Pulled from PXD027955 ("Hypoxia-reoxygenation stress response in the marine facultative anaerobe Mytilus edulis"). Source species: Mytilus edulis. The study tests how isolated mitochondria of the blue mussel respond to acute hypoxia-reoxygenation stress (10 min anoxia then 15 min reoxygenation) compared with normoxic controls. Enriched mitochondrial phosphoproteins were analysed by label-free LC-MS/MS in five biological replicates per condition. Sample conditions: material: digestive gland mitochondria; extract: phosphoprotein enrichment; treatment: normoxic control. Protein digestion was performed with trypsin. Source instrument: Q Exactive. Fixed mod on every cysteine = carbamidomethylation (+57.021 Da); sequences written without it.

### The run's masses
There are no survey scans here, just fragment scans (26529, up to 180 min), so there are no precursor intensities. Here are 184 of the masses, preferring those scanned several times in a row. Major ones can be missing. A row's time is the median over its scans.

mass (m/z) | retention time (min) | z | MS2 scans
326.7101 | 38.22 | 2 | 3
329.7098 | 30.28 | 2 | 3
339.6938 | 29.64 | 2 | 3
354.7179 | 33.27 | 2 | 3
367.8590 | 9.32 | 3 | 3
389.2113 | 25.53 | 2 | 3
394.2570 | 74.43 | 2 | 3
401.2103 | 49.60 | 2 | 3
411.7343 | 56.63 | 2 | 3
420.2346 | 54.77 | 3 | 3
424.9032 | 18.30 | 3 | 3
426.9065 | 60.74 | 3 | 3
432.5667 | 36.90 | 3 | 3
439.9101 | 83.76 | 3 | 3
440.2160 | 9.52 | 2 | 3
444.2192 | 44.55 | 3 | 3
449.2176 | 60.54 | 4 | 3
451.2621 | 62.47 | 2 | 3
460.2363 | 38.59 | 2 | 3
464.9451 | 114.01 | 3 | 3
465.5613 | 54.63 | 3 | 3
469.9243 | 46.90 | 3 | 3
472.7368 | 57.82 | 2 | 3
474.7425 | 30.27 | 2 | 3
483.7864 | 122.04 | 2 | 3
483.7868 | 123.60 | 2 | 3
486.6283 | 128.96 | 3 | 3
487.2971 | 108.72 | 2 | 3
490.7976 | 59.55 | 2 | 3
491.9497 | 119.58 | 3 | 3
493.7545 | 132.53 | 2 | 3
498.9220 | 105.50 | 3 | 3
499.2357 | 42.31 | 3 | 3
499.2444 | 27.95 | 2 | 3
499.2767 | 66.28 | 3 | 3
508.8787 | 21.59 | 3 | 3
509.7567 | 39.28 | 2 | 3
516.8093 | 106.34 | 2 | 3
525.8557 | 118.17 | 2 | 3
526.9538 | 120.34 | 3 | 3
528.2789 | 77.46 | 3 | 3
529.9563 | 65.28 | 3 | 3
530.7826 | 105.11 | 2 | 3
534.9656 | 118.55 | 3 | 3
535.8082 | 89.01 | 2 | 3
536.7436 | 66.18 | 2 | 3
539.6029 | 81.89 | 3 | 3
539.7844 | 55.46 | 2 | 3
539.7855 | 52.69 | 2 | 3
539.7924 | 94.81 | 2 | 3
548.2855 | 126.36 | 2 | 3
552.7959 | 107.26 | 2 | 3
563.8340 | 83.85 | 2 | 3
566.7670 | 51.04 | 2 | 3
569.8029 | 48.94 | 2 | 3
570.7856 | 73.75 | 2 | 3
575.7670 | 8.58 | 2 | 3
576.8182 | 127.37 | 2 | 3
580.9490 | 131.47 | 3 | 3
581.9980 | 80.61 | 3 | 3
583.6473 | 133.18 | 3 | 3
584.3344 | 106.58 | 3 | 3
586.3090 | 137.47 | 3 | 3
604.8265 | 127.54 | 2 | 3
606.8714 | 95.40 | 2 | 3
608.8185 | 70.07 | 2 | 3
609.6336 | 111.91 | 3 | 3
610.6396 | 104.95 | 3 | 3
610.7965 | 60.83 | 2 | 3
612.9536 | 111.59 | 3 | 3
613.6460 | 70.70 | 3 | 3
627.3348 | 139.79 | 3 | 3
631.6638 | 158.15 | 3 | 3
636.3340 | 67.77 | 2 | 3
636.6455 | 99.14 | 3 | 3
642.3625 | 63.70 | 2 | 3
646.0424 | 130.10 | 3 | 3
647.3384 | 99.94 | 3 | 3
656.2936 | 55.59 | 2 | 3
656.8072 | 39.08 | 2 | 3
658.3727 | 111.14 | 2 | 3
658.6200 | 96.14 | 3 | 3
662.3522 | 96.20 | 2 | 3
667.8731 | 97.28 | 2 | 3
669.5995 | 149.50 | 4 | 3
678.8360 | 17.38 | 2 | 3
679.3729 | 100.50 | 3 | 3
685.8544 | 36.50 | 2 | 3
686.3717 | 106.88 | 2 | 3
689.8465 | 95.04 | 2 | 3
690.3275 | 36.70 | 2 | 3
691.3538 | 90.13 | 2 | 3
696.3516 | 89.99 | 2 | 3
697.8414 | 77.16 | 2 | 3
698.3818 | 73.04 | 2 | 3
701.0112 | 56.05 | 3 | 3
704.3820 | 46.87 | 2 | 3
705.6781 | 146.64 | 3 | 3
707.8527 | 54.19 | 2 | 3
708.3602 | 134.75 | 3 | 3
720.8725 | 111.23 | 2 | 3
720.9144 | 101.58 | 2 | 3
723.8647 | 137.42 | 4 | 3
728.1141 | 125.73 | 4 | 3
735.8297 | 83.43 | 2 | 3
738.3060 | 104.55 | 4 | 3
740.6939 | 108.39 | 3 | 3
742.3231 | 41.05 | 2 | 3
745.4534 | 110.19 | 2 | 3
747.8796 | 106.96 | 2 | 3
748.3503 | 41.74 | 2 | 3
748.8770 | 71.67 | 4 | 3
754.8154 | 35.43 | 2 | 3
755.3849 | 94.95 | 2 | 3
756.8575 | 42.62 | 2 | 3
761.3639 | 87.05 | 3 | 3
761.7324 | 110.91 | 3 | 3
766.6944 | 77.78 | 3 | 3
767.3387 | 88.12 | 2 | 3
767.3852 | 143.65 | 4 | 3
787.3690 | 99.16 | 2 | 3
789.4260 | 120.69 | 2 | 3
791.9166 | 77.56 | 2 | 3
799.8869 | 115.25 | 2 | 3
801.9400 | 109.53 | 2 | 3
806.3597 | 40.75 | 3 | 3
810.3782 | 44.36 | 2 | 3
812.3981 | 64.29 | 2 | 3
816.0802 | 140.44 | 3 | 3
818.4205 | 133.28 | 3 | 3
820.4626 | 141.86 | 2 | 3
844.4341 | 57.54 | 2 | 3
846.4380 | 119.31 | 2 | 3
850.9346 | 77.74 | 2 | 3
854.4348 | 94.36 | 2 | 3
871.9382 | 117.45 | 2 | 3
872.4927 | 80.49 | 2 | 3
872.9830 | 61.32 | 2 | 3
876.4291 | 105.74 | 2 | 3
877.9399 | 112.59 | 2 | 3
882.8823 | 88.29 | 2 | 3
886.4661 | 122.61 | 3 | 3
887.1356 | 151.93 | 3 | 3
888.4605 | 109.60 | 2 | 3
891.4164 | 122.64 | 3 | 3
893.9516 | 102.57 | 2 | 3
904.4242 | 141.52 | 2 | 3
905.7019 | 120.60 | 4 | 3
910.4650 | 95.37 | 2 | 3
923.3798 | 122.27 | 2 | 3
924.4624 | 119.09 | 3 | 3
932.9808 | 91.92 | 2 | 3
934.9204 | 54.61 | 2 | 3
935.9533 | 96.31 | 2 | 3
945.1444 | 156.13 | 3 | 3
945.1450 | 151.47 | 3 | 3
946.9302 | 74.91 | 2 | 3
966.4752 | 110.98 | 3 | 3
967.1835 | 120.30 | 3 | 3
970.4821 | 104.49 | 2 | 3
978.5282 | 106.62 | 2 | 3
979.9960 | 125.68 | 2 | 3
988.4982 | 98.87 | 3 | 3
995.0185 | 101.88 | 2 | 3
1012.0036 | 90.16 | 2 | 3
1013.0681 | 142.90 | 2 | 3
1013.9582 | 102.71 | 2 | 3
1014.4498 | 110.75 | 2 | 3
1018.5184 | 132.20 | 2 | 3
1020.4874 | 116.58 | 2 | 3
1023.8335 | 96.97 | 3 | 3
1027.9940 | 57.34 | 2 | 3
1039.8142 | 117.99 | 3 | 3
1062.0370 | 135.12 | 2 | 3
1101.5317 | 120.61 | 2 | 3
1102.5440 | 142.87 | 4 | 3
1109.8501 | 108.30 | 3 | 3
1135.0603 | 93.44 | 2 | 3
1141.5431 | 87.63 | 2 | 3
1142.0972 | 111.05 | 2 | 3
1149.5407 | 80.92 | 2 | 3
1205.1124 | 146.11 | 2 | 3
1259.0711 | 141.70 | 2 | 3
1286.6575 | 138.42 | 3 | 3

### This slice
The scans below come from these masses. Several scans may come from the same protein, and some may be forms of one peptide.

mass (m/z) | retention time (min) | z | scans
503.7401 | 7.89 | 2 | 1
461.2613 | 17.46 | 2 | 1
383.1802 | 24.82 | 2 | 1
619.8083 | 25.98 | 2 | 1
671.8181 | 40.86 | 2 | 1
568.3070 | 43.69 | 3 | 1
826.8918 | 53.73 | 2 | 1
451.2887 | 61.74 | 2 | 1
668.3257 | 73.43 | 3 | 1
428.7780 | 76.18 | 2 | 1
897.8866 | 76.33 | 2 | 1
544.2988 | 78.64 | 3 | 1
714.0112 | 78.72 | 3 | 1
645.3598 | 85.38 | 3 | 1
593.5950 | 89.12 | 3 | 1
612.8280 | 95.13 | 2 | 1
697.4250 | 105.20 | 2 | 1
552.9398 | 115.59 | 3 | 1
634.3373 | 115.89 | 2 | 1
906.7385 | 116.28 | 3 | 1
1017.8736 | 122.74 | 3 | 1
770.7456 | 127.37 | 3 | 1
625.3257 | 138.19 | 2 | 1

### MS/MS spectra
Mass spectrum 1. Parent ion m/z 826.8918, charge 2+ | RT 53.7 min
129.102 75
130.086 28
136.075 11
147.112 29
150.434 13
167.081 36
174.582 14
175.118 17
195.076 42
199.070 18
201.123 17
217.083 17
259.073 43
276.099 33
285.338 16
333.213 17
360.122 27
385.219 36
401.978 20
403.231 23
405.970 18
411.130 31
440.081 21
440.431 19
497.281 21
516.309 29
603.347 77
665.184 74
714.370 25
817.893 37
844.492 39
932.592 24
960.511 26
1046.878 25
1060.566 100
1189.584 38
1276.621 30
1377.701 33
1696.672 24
Match: QM(+15.99)TSETDLQSLQQK
Probability: 99%
Alternatives: none in contention
Source protein: DAAM (MEDL_20191, A0A8S3RG18)
Interpreted peaks: 1060.566 = y9 | 603.347 = y5 | 129.102 = y1-18 | 259.073 = b2-17 | 844.492 = y7 | 1189.584 = y10 | 817.893 = prec-18(2+) | 385.219 = y3-18 | 1377.701 = y12 | 276.099 = b2 | 1276.621 = y11 | 147.112 = y1 | 516.309 = y4 | 130.086 = y1-17 | 360.122 = b3-17 | 714.370 = y6-17 | 403.231 = y3 | 199.070 = internal SE-18 | 201.123 = internal SL | 217.083 = internal SE

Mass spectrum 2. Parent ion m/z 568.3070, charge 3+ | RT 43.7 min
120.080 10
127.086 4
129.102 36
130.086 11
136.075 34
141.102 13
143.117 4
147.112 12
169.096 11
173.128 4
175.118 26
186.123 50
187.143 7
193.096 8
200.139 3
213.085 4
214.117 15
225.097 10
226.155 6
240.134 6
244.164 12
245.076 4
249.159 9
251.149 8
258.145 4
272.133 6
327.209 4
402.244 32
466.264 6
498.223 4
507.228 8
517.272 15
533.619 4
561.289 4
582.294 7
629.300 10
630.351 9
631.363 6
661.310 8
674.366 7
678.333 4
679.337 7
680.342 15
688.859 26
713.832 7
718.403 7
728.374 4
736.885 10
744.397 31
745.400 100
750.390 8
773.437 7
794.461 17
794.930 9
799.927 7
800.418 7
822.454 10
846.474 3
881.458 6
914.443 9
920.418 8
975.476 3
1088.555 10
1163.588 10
Match: NVLGRPNAHNIDLNR
Probability: 99%
Alternatives: none in contention
Source protein: CPD (MEDL_19224, A0A8S3RAL8)
Interpreted peaks: 745.400 = y13(2+) | 186.123 = a2 | 402.244 = y3 | 744.397 = y6 | 688.859 = y12(2+) | 175.118 = y1 | 794.461 = a8 | 214.117 = b2 | 517.272 = y4 | 680.342 = y12-17(2+) | 736.885 = y13-17(2+) | 822.454 = b8 | 1163.588 = y10 | 794.930 = y14(2+) | 630.351 = y5 | 582.294 = y10(2+) | 881.458 = y7 | 272.133 = y2-17

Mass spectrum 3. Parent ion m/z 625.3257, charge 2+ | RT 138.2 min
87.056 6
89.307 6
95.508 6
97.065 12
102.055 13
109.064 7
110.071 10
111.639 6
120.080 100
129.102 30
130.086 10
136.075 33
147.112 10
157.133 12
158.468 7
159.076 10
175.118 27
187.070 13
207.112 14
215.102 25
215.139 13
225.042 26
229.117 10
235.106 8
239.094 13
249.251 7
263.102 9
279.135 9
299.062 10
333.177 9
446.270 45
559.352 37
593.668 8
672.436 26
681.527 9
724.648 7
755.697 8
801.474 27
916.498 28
Match: GEFDELISALR
Probability: 99%
Alternatives: none in contention
Source protein: DAAM (MEDL_20191, A0A8S3RG18)
Interpreted peaks: 120.080 = imm(F) | 446.270 = y4 | 559.352 = y5 | 916.498 = y8 | 801.474 = y7 | 175.118 = y1 | 672.436 = y6 | 102.055 = imm(E) | 187.070 = b2 | 159.076 = a2 | 263.102 = internal FD | 235.106 = internal FD-28

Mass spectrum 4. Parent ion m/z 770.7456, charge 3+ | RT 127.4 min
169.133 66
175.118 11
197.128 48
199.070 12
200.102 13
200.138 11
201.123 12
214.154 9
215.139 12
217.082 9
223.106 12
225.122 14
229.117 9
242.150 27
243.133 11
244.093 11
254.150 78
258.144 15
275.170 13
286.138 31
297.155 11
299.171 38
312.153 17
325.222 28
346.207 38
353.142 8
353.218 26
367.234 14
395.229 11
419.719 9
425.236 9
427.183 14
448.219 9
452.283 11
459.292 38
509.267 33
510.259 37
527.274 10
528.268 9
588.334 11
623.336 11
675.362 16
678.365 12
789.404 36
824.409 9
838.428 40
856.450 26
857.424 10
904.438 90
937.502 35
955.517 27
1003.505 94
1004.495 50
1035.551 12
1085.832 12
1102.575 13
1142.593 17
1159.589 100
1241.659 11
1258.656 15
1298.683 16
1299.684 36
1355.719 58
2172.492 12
Match: QLGIDLESVPVGVVDNSELAQK
Probability: 99%
Alternatives: none in contention
Source protein: Large ribosomal subunit protein mL44 (MEDL_56896, A0A8S3UUI2)
Interpreted peaks: 1159.589 = y11 | 1003.505 = y9 | 904.438 = y8 | 254.150 = internal PVG | 169.133 = internal VP-28 | 1355.719 = y13 | 197.128 = internal VP | 838.428 = b8-18 | 299.171 = b3 | 346.207 = y3 | 459.292 = y4 | 510.259 = b5-17 | 789.404 = y7 | 937.502 = b9-18 | 509.267 = b5-18 | 286.138 = internal GID | 955.517 = b9 | 242.150 = b2 | 856.450 = b8 | 353.218 = internal VPVG | 675.362 = y6 | 1258.656 = y12 | 258.144 = y2-17 | 225.122 = b2-17 | 1102.575 = y10 | 275.170 = y2 | 200.102 = internal AQ | 678.365 = y13(2+) | 1035.551 = b10-17 | 201.123 = internal ID-28 | 199.070 = internal ES-18 | 215.139 = internal LE-28 | 588.334 = y5 | 623.336 = b6-17 | 452.283 = internal PVGVV | 1241.659 = y12-17 | 395.229 = b4-17 | 243.133 = internal LE | 527.274 = b5 | 214.154 = a2 | 217.082 = internal ES | 229.117 = internal ID

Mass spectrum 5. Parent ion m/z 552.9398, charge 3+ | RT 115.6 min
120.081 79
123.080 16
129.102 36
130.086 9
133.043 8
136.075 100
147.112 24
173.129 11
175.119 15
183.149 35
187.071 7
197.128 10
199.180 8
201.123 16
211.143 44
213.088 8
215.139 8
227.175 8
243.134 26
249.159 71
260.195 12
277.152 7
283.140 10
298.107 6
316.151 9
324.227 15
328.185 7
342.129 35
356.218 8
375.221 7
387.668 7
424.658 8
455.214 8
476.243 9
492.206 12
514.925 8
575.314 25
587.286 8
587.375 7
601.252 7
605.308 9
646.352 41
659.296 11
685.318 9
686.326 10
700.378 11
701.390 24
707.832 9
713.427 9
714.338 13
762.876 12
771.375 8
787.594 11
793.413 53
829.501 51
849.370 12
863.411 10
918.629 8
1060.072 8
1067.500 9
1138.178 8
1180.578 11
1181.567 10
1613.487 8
Match: TGEGFLCVFAVNNTK
Probability: 90%
Alternatives: none in contention
Source protein: small monomeric GTPase (MEDL_38439, A0A8S3T476)
Interpreted peaks: 120.081 = imm(F) | 793.413 = y7 | 646.352 = y6 | 129.102 = y1-18 | 575.314 = y5 | 147.112 = y1 | 492.206 = b5 | 1181.567 = b11 | 476.243 = y4 | 130.086 = y1-17 | 133.043 = imm(C(cam)) | 587.286 = b6-18

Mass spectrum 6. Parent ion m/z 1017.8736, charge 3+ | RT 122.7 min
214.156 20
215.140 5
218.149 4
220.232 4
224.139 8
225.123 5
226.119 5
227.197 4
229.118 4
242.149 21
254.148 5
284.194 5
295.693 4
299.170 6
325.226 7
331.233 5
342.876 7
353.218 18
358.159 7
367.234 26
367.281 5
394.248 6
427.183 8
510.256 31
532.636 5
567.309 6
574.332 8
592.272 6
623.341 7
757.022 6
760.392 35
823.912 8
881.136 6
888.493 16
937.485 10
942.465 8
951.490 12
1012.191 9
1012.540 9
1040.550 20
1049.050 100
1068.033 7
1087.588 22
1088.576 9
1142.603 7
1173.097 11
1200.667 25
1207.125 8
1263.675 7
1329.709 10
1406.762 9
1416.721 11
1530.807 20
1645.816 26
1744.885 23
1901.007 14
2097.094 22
Compared with scan 4, the neutral mass is about 741.38 Da heavier. Recurring here: that scan's b2 and b3. Moved by the same mass: that scan's y3 to 1087.588 (y10 here), y4 to 1200.667 (y11 here), y5 to 1329.709 (y12 here), y6 to 1416.721 (y13 here), y7 to 1530.807 (y14 here).
Match: QLGIDLESVPVGVVDNSELAQKGEQIASR
Probability: 99%
Alternatives: none in contention
Source protein: Large ribosomal subunit protein mL44 (MEDL_56896, A0A8S3UUI2)
Interpreted peaks: 1049.050 = y20(2+) | 760.392 = y7 | 510.256 = b5-17 | 1645.816 = y15 | 1200.667 = y11 | 1744.885 = y16 | 2097.094 = y20 | 1087.588 = y10 | 242.149 = b2 | 1040.550 = y20-17(2+) | 214.156 = a2 | 1530.807 = y14 | 353.218 = internal VPVG | 888.493 = y8 | 1416.721 = y13 | 1329.709 = y12 | 937.485 = b9-18 | 1012.191 = prec-17(3+) | 574.332 = y5 | 942.465 = y18-17(2+) | 224.139 = b2-18 | 623.341 = b6-17 | 358.159 = internal DLE | 567.309 = internal PVGVVD | 299.170 = b3 | 394.248 = b4-18 | 254.148 = internal PVG | 225.123 = b2-17 | 284.194 = internal LGI | 229.118 = internal ID

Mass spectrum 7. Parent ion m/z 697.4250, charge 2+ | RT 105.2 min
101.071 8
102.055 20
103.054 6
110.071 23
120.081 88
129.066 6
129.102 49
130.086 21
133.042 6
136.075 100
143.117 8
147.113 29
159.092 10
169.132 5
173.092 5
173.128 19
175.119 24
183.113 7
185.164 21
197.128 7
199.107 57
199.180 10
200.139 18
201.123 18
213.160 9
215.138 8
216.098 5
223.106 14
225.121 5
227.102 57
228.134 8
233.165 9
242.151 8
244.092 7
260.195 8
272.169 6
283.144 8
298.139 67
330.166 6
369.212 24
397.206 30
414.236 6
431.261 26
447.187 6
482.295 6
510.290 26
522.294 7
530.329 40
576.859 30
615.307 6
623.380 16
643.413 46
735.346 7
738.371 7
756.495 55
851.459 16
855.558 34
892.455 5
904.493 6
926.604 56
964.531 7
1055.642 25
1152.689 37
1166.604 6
Match: AGIPEAVIIVGNIK
Probability: 99%
Alternatives: none in contention
Source protein: CPD (MEDL_19224, A0A8S3RAL8)
Interpreted peaks: 298.139 = internal PEA | 926.604 = y9 | 756.495 = y7 | 129.102 = y1-18 | 643.413 = y6 | 530.329 = y5 | 1152.689 = y11 | 855.558 = y8 | 576.859 = y11(2+) | 397.206 = internal GIPE | 147.113 = y1 | 431.261 = y4 | 510.290 = internal PEAVI | 1055.642 = y10 | 130.086 = y1-17 | 102.055 = imm(E) | 623.380 = internal PEAVII | 260.195 = y2 | 101.071 = a2 | 242.151 = b3 | 129.066 = b2 | 414.236 = y4-17

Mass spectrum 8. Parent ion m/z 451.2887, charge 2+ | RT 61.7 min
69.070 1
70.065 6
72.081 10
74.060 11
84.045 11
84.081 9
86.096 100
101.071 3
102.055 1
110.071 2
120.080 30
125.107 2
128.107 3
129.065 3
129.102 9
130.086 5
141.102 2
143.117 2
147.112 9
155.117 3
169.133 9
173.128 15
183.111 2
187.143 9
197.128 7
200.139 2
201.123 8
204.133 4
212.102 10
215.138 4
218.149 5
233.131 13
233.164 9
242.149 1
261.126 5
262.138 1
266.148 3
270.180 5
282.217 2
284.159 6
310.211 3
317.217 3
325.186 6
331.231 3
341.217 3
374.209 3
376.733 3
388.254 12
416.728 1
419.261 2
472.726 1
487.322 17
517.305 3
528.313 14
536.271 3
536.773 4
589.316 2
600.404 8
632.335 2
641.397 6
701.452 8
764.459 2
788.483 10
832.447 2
Match: LSTIVGLAK
Probability: 99%
Alternatives: none in contention
Source protein: LSC2 (MEDL_37674, A0A8S3T1M2)
Interpreted peaks: 86.096 = imm(L/I) | 487.322 = y5 | 173.128 = a2 | 388.254 = y4 | 74.060 = imm(T) | 72.081 = imm(V) | 788.483 = y8 | 147.112 = y1 | 129.102 = y1-18 | 84.081 = imm(K-17) | 187.143 = internal TI-28 | 201.123 = b2 | 701.452 = y7 | 600.404 = y6 | 197.128 = internal TI-18 | 284.159 = b3-18 | 218.149 = y2 | 270.180 = internal IVG | 130.086 = y1-17 | 215.138 = internal TI | 331.231 = y3 | 341.217 = internal VGLA | 183.111 = b2-18 | 200.139 = y2-18 | 242.149 = internal GLA
Further peaks fit a co-eluting peptide: M(+15.99)ILPNIGK (2+, m/z 451.26): 204.133 = y2 | 261.126 = b2 | 317.217 = y3 | 374.209 = b3 | 528.313 = y5 | 641.397 = y6

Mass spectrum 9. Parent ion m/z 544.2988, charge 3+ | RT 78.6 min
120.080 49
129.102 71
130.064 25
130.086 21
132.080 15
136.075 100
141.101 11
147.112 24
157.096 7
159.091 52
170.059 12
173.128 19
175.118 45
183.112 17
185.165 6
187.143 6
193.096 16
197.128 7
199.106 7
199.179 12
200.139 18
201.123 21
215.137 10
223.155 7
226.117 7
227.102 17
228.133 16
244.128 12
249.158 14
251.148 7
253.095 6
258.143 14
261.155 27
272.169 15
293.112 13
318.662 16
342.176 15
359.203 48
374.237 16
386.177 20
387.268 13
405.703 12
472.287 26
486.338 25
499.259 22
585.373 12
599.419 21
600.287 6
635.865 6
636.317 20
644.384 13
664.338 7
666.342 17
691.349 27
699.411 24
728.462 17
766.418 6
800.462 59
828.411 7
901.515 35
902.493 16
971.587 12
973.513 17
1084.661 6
Match: VNM(+15.99)GELDKEIVVLR
Probability: 90%
Alternatives: none in contention
Source protein: DAAM (MEDL_20191, A0A8S3RG18)
Interpreted peaks: 175.118 = y1 | 486.338 = y4 | 599.419 = y5 | 728.462 = y6 | 387.268 = y3 | 971.587 = y8 | 1084.661 = y9 | 766.418 = y13(2+) | 635.865 = y11(2+)

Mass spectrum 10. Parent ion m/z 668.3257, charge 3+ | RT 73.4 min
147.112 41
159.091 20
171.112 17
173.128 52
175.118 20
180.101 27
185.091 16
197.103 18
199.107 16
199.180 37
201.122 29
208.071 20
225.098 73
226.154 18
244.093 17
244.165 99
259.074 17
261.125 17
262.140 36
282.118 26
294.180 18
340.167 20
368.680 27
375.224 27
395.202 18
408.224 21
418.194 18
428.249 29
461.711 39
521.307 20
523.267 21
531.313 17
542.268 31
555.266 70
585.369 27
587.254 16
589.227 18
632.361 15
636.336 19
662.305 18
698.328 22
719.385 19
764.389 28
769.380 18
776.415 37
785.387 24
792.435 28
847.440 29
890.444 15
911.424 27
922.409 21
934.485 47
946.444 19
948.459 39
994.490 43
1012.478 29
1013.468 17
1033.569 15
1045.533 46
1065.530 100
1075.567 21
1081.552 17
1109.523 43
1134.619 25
Match: SHGIFHGADFGTGSTGVLDK
Probability: 99%
Alternatives: none in contention
Source protein: CPD (MEDL_19224, A0A8S3RAL8)
Interpreted peaks: 225.098 = b2 | 934.485 = y10 | 147.112 = y1 | 461.711 = b9(2+) | 776.415 = y8 | 262.140 = y2 | 542.268 = b5 | 368.680 = b7(2+) | 375.224 = y3 | 282.118 = b3 | 922.409 = b9 | 340.167 = b6(2+) | 719.385 = y7 | 395.202 = b4 | 197.103 = a2 | 531.313 = y5 | 1081.552 = y11 | 244.093 = internal GAD | 632.361 = y6

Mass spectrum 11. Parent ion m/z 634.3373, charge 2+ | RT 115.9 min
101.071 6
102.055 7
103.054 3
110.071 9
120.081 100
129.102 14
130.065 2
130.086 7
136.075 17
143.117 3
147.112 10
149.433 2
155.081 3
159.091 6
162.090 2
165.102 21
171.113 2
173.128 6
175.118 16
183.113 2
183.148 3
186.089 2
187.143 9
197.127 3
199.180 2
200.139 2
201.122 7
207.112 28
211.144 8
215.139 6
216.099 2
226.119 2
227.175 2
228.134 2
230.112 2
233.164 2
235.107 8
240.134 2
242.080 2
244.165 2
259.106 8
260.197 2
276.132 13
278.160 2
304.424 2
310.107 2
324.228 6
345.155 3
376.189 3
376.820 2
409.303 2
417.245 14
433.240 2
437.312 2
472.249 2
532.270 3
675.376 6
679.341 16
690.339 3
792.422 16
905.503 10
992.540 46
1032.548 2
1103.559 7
Match: FQSLIFDLER
Probability: 99%
Alternatives: none in contention
Source protein: DAAM (MEDL_20191, A0A8S3RG18)
Interpreted peaks: 120.081 = imm(F) | 992.540 = y8 | 175.118 = y1 | 792.422 = y6 | 679.341 = y5 | 417.245 = y3 | 276.132 = b2 | 905.503 = y7 | 259.106 = b2-17 | 102.055 = imm(E) | 1103.559 = y9-17 | 201.122 = internal SL | 101.071 = imm(Q) | 173.128 = internal SL-28 | 532.270 = y4 | 345.155 = b3-18 | 376.189 = internal IFD | 199.180 = internal LI-28 | 227.175 = internal LI | 216.099 = internal QS | 183.113 = internal SL-18

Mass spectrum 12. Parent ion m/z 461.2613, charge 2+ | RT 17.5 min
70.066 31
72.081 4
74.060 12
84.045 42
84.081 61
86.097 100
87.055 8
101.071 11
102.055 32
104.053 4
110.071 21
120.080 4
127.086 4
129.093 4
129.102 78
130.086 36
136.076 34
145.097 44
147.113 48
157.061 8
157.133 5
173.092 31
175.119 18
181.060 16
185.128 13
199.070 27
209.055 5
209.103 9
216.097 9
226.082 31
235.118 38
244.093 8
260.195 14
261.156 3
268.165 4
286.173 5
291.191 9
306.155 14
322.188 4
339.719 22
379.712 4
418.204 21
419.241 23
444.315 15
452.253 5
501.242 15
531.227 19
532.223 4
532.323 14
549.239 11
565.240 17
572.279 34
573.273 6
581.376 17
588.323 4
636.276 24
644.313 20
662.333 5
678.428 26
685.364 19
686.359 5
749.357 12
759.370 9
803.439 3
Match: ENPHAIIK
Probability: 99%
Alternatives: none in contention
Source protein: LSC2 (MEDL_37674, A0A8S3T1M2)
Interpreted peaks: 86.097 = imm(L/I) | 129.102 = y1-18 | 84.081 = imm(K-17) | 147.113 = y1 | 84.045 = imm(E-18) | 235.118 = internal PH | 130.086 = y1-17 | 102.055 = a1 | 70.066 = imm(P) | 226.082 = b2-18 | 678.428 = y6 | 419.241 = internal PHAI | 339.719 = y6(2+) | 110.071 = imm(H) | 644.313 = b6-18 | 531.227 = b5-18 | 581.376 = y5 | 444.315 = y4 | 260.195 = y2 | 532.323 = internal PHAII | 306.155 = internal PHA | 185.128 = internal AI | 549.239 = b5 | 216.097 = a2 | 209.103 = internal HA | 291.191 = y5(2+) | 87.055 = imm(N) | 244.093 = b2 | 157.133 = internal AI-28 | 452.253 = prec-18(2+) | 662.333 = b6 | 532.223 = b5-17 | 322.188 = internal HAI

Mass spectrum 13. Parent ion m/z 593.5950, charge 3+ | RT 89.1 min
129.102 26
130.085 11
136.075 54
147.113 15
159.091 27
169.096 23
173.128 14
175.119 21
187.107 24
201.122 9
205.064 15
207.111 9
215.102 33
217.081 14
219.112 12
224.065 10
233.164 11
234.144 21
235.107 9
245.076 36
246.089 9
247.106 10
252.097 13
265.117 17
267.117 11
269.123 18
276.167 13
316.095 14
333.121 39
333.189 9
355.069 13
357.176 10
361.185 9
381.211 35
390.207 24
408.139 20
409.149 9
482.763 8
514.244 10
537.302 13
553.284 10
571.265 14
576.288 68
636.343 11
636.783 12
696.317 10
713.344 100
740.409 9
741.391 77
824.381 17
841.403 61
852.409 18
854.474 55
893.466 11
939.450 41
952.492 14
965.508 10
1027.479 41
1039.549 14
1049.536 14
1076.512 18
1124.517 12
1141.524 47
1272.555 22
Match: VDEYMNWQHWNTR
Probability: 99%
Alternatives: none in contention
Source protein: GST (MEDL_23377, A0A8S3RSB2)
Interpreted peaks: 713.344 = y5 | 576.288 = y4 | 841.403 = y6 | 136.075 = imm(Y) | 1141.524 = y8 | 1027.479 = y7 | 245.076 = internal DE | 215.102 = b2 | 159.091 = imm(W) | 390.207 = y3 | 187.107 = a2 | 1272.555 = y9 | 175.119 = y1 | 408.139 = internal DEY | 824.381 = y6-17 | 571.265 = y8(2+) | 217.081 = internal DE-28 | 276.167 = y2 | 636.783 = y9(2+) | 514.244 = y7(2+) | 357.176 = y5(2+) | 696.317 = y5-17 | 246.089 = internal MN

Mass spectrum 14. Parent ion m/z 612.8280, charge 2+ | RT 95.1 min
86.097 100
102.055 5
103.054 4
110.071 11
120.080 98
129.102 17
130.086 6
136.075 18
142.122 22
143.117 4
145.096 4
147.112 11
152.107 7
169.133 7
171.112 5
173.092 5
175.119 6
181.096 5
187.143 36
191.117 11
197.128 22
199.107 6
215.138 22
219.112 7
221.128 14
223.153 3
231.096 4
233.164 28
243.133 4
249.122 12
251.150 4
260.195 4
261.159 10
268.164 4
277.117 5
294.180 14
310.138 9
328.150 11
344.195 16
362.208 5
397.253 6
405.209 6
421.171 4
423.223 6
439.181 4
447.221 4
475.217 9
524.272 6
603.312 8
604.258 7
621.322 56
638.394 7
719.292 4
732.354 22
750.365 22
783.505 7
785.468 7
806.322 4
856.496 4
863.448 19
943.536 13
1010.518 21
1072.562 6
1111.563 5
Match: LTFIEPTEFK
Probability: 99%
Alternatives: none in contention
Source protein: CPD (MEDL_19224, A0A8S3RAL8)
Interpreted peaks: 86.097 = imm(L/I) | 120.080 = imm(F) | 621.322 = y5 | 187.143 = a2 | 233.164 = internal FI-28 | 732.354 = y6-18 | 215.138 = b2 | 750.365 = y6 | 197.128 = b2-18 | 1010.518 = y8 | 863.448 = y7 | 129.102 = y1-18 | 344.195 = b3-18 | 221.128 = internal TF-28 | 294.180 = y2 | 249.122 = internal TF | 328.150 = internal EPT | 147.112 = y1 | 261.159 = internal FI | 310.138 = internal EPT-18 | 475.217 = internal PTEF | 603.312 = y5-18 | 405.209 = y3-18 | 130.086 = y1-17 | 524.272 = y4 | 423.223 = y3 | 199.107 = internal PT | 1111.563 = y9 | 277.117 = internal EF | 102.055 = imm(E) | 181.096 = internal PT-18 | 171.112 = internal PT-28 | 362.208 = b3 | 243.133 = internal IE | 231.096 = internal TE

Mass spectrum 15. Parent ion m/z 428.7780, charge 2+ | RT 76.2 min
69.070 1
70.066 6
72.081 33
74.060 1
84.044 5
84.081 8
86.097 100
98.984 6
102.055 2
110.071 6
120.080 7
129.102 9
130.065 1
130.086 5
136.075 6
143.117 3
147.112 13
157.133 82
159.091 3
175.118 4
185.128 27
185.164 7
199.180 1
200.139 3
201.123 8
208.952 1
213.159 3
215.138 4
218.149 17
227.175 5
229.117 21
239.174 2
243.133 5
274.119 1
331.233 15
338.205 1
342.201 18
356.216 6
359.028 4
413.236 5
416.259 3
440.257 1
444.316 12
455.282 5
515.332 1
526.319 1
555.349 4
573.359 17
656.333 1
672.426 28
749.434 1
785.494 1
Match: ALVEILAK
Probability: 99%
Alternatives: none in contention
Source protein: hydroxyacylglutathione hydrolase (MEDL_20157, A0A8S3RCX3)
Interpreted peaks: 86.097 = imm(L/I) | 157.133 = a2 | 72.081 = imm(V) | 672.426 = y6 | 185.128 = b2 | 229.117 = internal VE | 342.201 = internal LVE | 218.149 = y2 | 573.359 = y5 | 331.233 = y3 | 147.112 = y1 | 444.316 = y4 | 129.102 = y1-18 | 84.081 = imm(K-17) | 201.123 = y2-17 | 185.164 = internal LV-28 | 356.216 = internal EIL | 243.133 = internal EI | 84.044 = imm(E-18) | 455.282 = internal LVEI | 413.236 = b4 | 130.086 = y1-17 | 227.175 = internal IL | 215.138 = internal EI-28 | 555.349 = y5-18 | 213.159 = internal LV | 200.139 = y2-18 | 102.055 = imm(E) | 199.180 = internal IL-28 | 338.205 = internal EIL-18 | 526.319 = b5

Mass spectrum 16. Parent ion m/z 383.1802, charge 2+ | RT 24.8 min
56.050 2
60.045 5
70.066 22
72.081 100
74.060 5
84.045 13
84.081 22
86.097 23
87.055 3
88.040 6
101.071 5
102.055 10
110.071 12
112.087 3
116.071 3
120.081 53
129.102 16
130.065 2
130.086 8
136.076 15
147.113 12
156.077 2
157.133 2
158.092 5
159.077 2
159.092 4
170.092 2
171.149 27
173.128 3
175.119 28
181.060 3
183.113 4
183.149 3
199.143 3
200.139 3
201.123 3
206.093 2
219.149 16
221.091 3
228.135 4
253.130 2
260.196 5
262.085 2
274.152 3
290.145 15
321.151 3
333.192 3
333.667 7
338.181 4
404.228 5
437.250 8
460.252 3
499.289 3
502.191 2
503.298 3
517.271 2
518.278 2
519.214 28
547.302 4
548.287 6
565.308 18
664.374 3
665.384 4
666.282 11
Match: VFGGDDR
Probability: 95%
Alternatives: none in contention
Source protein: hydroxyacylglutathione hydrolase (MEDL_20157, A0A8S3RCX3)
Interpreted peaks: 72.081 = imm(V) | 120.081 = imm(F) | 175.119 = y1 | 519.214 = y5 | 219.149 = a2 | 290.145 = y2 | 666.282 = y6 | 88.040 = imm(D) | 158.092 = y1-17 | 112.087 = imm(R-17) | 502.191 = y5-17

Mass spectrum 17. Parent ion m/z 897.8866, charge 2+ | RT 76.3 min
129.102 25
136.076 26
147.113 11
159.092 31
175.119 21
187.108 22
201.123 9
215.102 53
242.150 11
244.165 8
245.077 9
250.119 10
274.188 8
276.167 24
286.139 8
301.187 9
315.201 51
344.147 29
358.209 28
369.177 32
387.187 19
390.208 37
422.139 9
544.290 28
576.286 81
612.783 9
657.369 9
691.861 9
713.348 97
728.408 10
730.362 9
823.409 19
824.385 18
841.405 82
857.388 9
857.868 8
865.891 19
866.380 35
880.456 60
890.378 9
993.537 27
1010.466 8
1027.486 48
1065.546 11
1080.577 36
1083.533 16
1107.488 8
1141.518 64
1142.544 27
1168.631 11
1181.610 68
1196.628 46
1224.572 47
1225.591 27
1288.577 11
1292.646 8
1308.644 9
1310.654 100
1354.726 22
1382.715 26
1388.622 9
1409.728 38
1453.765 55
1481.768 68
Compared with scan 13, this peptide measures about 16.00 Da heavier. Recurring here: that scan's y1, y2, y3, y4, y5, y6, y7 and y8. Shifted by that mass: scan 13's y9 to 1288.577.
Match: VDEYM(+15.99)NWQHWNTR
Probability: 99%
Alternatives: none in contention
Source protein: GST (MEDL_23377, A0A8S3RSB2)
Interpreted peaks: 713.348 = y5 | 841.405 = y6 | 576.286 = y4 | 1141.518 = y8 | 215.102 = b2 | 1027.486 = y7 | 1224.572 = y9-64 | 390.208 = y3 | 159.092 = imm(W) | 344.147 = b3 | 136.076 = imm(Y) | 276.167 = y2 | 187.108 = a2 | 175.119 = y1 | 823.409 = y6-18 | 865.891 = prec-64(2+) | 824.385 = y6-17 | 1288.577 = y9 | 1010.466 = y7-17
Further peaks fit a co-eluting peptide: VDATVETSLGEKYEVR (2+, m/z 898.45): 274.188 = y2 | 286.139 = b3 | 387.187 = b4 | 880.456 = y7 | 993.537 = y8 | 1181.610 = y10 | 1310.654 = y11 | 1409.728 = y12

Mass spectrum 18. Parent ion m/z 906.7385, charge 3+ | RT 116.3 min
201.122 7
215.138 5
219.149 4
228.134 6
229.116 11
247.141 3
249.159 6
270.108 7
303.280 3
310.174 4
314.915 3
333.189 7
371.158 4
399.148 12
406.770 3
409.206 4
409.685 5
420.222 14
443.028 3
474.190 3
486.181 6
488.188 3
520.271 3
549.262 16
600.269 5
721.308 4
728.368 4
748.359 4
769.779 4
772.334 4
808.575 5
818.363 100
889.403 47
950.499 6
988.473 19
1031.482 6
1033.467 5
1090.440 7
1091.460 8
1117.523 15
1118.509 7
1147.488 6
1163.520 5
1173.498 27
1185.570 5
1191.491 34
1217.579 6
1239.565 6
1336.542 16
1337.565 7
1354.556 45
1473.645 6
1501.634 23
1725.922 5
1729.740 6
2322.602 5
Match: not identified

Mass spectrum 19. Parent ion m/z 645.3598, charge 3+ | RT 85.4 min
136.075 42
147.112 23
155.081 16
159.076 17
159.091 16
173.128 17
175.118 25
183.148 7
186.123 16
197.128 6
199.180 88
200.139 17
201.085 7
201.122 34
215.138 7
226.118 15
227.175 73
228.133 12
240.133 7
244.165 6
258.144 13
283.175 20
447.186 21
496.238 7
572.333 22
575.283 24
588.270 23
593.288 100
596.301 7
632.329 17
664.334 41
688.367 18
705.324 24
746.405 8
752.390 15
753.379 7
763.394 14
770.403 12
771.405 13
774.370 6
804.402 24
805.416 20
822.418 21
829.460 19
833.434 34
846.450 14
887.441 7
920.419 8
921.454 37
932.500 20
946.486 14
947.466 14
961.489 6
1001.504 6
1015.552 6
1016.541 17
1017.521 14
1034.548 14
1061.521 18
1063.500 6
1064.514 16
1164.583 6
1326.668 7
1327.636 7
Match: LLVPGKYEISAVAPGYEK
Probability: 99%
Alternatives: none in contention
Source protein: CPD (MEDL_19224, A0A8S3RAL8)
Interpreted peaks: 593.288 = y5 | 199.180 = a2 | 227.175 = b2 | 136.075 = imm(Y) | 664.334 = y6 | 921.454 = y9 | 201.122 = internal IS | 575.283 = y5-18 | 147.112 = y1 | 447.186 = internal PGYE | 283.175 = internal PGK | 688.367 = internal PGKYEI | 173.128 = internal IS-28 | 159.076 = internal SA | 1016.541 = y10-18 | 186.123 = internal GK | 155.081 = internal PG | 226.118 = internal APG | 1017.521 = y10-17 | 763.394 = y7 | 1034.548 = y10 | 258.144 = y2-18 | 1326.668 = y12 | 496.238 = y4 | 197.128 = internal VP

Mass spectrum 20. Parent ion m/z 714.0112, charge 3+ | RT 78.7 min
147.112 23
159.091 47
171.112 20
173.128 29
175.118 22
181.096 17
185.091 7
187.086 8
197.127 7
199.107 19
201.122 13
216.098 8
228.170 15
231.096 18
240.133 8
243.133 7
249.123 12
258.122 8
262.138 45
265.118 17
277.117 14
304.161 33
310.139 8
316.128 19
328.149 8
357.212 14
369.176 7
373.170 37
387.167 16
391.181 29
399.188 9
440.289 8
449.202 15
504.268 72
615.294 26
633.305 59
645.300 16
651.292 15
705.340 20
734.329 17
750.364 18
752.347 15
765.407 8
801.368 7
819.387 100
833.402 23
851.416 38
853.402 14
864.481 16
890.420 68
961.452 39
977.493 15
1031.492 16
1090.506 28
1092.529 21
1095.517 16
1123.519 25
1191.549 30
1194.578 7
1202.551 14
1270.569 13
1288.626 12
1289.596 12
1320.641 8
Match: VKEYTETPTEAAWEIEDK with an M+1 precursor
Probability: 99%
Alternatives: none in contention
Source protein: ABC transporter domain-containing protein (MEDL_68158, A0A8S3VKU3)
Interpreted peaks: 819.387 = y6 | 504.268 = y4 | 890.420 = y7 | 633.305 = y5 | 159.091 = imm(W) | 262.138 = y2 | 961.452 = y8 | 851.416 = b7 | 373.170 = y3-18 | 1191.549 = y10 | 391.181 = y3 | 1090.506 = y9 | 615.294 = y5-18 | 147.112 = y1 | 833.402 = b7-18 | 171.112 = internal TP-28 | 199.107 = internal TP | 316.128 = internal WE | 750.364 = b6 | 231.096 = internal TE | 181.096 = internal TP-18 | 265.118 = internal YT | 387.167 = internal AWE | 1031.492 = b9-18 | 228.170 = b2 | 357.212 = b3 | 399.188 = internal PTEA | 328.149 = internal ETP | 258.122 = internal AW | 187.086 = y3-18(2+) | 310.139 = internal ETP-18 | 1320.641 = b12 | 801.368 = y6-18 | 243.133 = internal EI

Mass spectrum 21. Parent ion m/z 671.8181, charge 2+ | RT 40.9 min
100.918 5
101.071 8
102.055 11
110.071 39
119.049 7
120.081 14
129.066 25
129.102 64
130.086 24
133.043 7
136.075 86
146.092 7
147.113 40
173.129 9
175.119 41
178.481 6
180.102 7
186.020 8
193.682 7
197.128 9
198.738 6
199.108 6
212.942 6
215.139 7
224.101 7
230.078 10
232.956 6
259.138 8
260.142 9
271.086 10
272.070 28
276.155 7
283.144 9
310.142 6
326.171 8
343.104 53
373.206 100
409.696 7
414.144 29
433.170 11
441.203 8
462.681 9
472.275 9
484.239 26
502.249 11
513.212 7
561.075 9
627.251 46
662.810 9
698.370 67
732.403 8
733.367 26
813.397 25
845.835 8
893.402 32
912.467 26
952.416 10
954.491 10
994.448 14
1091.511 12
Match: QCAAVDPVEPEK
Probability: 99%
Alternatives: none in contention
Source protein: hydroxyacylglutathione hydrolase (MEDL_20157, A0A8S3RCX3)
Interpreted peaks: 373.206 = y3 | 698.370 = y6 | 129.102 = y1-18 | 343.104 = b3-17 | 627.251 = b6-18 | 147.113 = y1 | 414.144 = b4-17 | 272.070 = b2-17 | 484.239 = y4-18 | 912.467 = y8 | 813.397 = y7 | 130.086 = y1-17 | 502.249 = y4 | 102.055 = imm(E) | 271.086 = b2-18 | 952.416 = b9-18 | 662.810 = prec-18(2+) | 197.128 = internal PV | 326.171 = internal PVE | 101.071 = a1 | 133.043 = imm(C(cam)) | 513.212 = b5-17 | 276.155 = y2

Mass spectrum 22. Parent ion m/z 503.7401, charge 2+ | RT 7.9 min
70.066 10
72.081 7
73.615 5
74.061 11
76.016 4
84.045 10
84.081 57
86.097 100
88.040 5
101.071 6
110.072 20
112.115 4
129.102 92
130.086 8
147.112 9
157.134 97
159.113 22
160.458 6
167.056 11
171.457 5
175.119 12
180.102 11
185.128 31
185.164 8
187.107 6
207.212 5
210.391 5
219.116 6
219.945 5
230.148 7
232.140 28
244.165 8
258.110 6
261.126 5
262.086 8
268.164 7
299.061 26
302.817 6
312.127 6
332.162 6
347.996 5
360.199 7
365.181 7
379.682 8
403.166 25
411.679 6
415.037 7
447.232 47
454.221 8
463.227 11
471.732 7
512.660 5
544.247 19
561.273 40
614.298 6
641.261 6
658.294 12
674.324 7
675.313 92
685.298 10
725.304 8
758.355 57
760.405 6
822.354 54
Match: ALM(+15.99)NNSQGR
Probability: 99%
Alternatives: none in contention
Source protein: DAAM (MEDL_20191, A0A8S3RG18)
Interpreted peaks: 86.097 = imm(L/I) | 157.134 = a2 | 675.313 = y6 | 758.355 = y7-64 | 822.354 = y7 | 447.232 = y4 | 561.273 = y5 | 185.128 = b2 | 232.140 = y2 | 403.166 = y7-17(2+) | 544.247 = y5-17 | 175.119 = y1 | 658.294 = y6-17 | 84.045 = imm(Q-17) | 262.086 = internal M(+15.99)N | 379.682 = y7-64(2+) | 268.164 = b3-64 | 360.199 = y3 | 411.679 = y7(2+) | 332.162 = b3 | 101.071 = imm(Q) | 261.126 = internal LM(+15.99)

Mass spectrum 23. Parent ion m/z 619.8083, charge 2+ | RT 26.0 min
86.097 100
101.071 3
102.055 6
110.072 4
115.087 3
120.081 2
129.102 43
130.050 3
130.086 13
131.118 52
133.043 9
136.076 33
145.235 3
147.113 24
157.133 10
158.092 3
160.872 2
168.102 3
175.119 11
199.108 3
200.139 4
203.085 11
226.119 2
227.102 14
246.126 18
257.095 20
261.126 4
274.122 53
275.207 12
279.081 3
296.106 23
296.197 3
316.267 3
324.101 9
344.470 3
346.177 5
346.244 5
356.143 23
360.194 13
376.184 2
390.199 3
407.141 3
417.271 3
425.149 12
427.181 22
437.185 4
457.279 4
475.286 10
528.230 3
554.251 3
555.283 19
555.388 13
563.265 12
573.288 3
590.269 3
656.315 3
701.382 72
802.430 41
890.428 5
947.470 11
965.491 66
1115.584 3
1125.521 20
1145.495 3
Match: ICYTPEEAKK
Probability: 99%
Alternatives: none in contention
Source protein: LSC2 (MEDL_37674, A0A8S3T1M2)
Interpreted peaks: 86.097 = imm(L/I) | 701.382 = y6 | 965.491 = y8 | 274.122 = b2 | 129.102 = y1-18 | 802.430 = y7 | 136.076 = imm(Y) | 147.113 = y1 | 296.106 = internal CY-28 | 356.143 = internal PEE | 427.181 = internal PEEA | 1125.521 = y9 | 246.126 = a2 | 227.102 = internal PE | 130.086 = y1-17 | 425.149 = internal CYT | 275.207 = y2 | 563.265 = y9(2+) | 475.286 = y4 | 133.043 = imm(C(cam)) | 324.101 = internal CY | 102.055 = imm(E) | 346.244 = y3 | 457.279 = y4-18 | 437.185 = b3 | 200.139 = internal AK | 407.141 = internal CYT-18 | 199.108 = internal TP

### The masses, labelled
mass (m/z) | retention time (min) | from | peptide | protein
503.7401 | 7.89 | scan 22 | ALM(+15.99)NNSQGR | DAAM (A0A8S3RG18)
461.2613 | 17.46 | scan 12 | ENPHAIIK | LSC2 (A0A8S3T1M2)
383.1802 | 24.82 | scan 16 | VFGGDDR | hydroxyacylglutathione hydrolase (A0A8S3RCX3)
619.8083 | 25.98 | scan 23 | ICYTPEEAKK | LSC2 (A0A8S3T1M2)
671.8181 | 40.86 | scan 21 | QCAAVDPVEPEK | hydroxyacylglutathione hydrolase (A0A8S3RCX3)
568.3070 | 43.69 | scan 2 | NVLGRPNAHNIDLNR | CPD (A0A8S3RAL8)
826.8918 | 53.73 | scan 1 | QM(+15.99)TSETDLQSLQQK | DAAM (A0A8S3RG18)
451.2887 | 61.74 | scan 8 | LSTIVGLAK | LSC2 (A0A8S3T1M2)
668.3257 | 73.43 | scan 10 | SHGIFHGADFGTGSTGVLDK | CPD (A0A8S3RAL8)
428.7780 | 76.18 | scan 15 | ALVEILAK | hydroxyacylglutathione hydrolase (A0A8S3RCX3)
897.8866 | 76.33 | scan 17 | VDEYM(+15.99)NWQHWNTR | GST (A0A8S3RSB2)
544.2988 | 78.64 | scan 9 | VNM(+15.99)GELDKEIVVLR | DAAM (A0A8S3RG18)
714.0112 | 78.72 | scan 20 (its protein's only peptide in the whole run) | VKEYTETPTEAAWEIEDK with an M+1 precursor | ABC transporter domain-containing protein (A0A8S3VKU3) (rests on one peptide)
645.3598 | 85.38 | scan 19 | LLVPGKYEISAVAPGYEK | CPD (A0A8S3RAL8)
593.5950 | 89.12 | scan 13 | VDEYMNWQHWNTR | GST (A0A8S3RSB2)
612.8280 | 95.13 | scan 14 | LTFIEPTEFK | CPD (A0A8S3RAL8)
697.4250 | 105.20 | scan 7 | AGIPEAVIIVGNIK | CPD (A0A8S3RAL8)
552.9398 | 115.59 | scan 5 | TGEGFLCVFAVNNTK | small monomeric GTPase (A0A8S3T476)
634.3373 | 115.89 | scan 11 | FQSLIFDLER | DAAM (A0A8S3RG18)
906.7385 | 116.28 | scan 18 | unlabelled | -
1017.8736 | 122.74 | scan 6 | QLGIDLESVPVGVVDNSELAQKGEQIASR | Large ribosomal subunit protein mL44 (A0A8S3UUI2)
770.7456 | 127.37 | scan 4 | QLGIDLESVPVGVVDNSELAQK | Large ribosomal subunit protein mL44 (A0A8S3UUI2)
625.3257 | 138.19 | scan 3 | GEFDELISALR | DAAM (A0A8S3RG18)

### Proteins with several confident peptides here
- Scans 1, 3, 9, 11 and 22: 5 peptides of DAAM (MEDL_20191, A0A8S3RG18). These scans cover residues 168-176, 238-247, 407-420, 764-777 and 907-917 of its 961 residues.
- Scans 2, 7, 10, 14 and 19: 5 peptides of CPD (MEDL_19224, A0A8S3RAL8). These scans cover residues 200-213, 227-244, 312-321, 440-454 and 882-901 of its 1791 residues.
- Scans 4 and 6: 2 peptides of Large ribosomal subunit protein mL44 (MEDL_56896, A0A8S3UUI2). These scans cover residues 85-113 of its 322 residues.
- Scans 8, 12 and 23: 3 peptides of LSC2 (MEDL_37674, A0A8S3T1M2). These scans cover residues 111-120, 187-194 and 402-410 of its 422 residues.
- Scans 15, 16 and 21: 3 peptides of hydroxyacylglutathione hydrolase (MEDL_20157, A0A8S3RCX3). These scans cover residues 59-70, 114-120 and 193-200 of its 288 residues.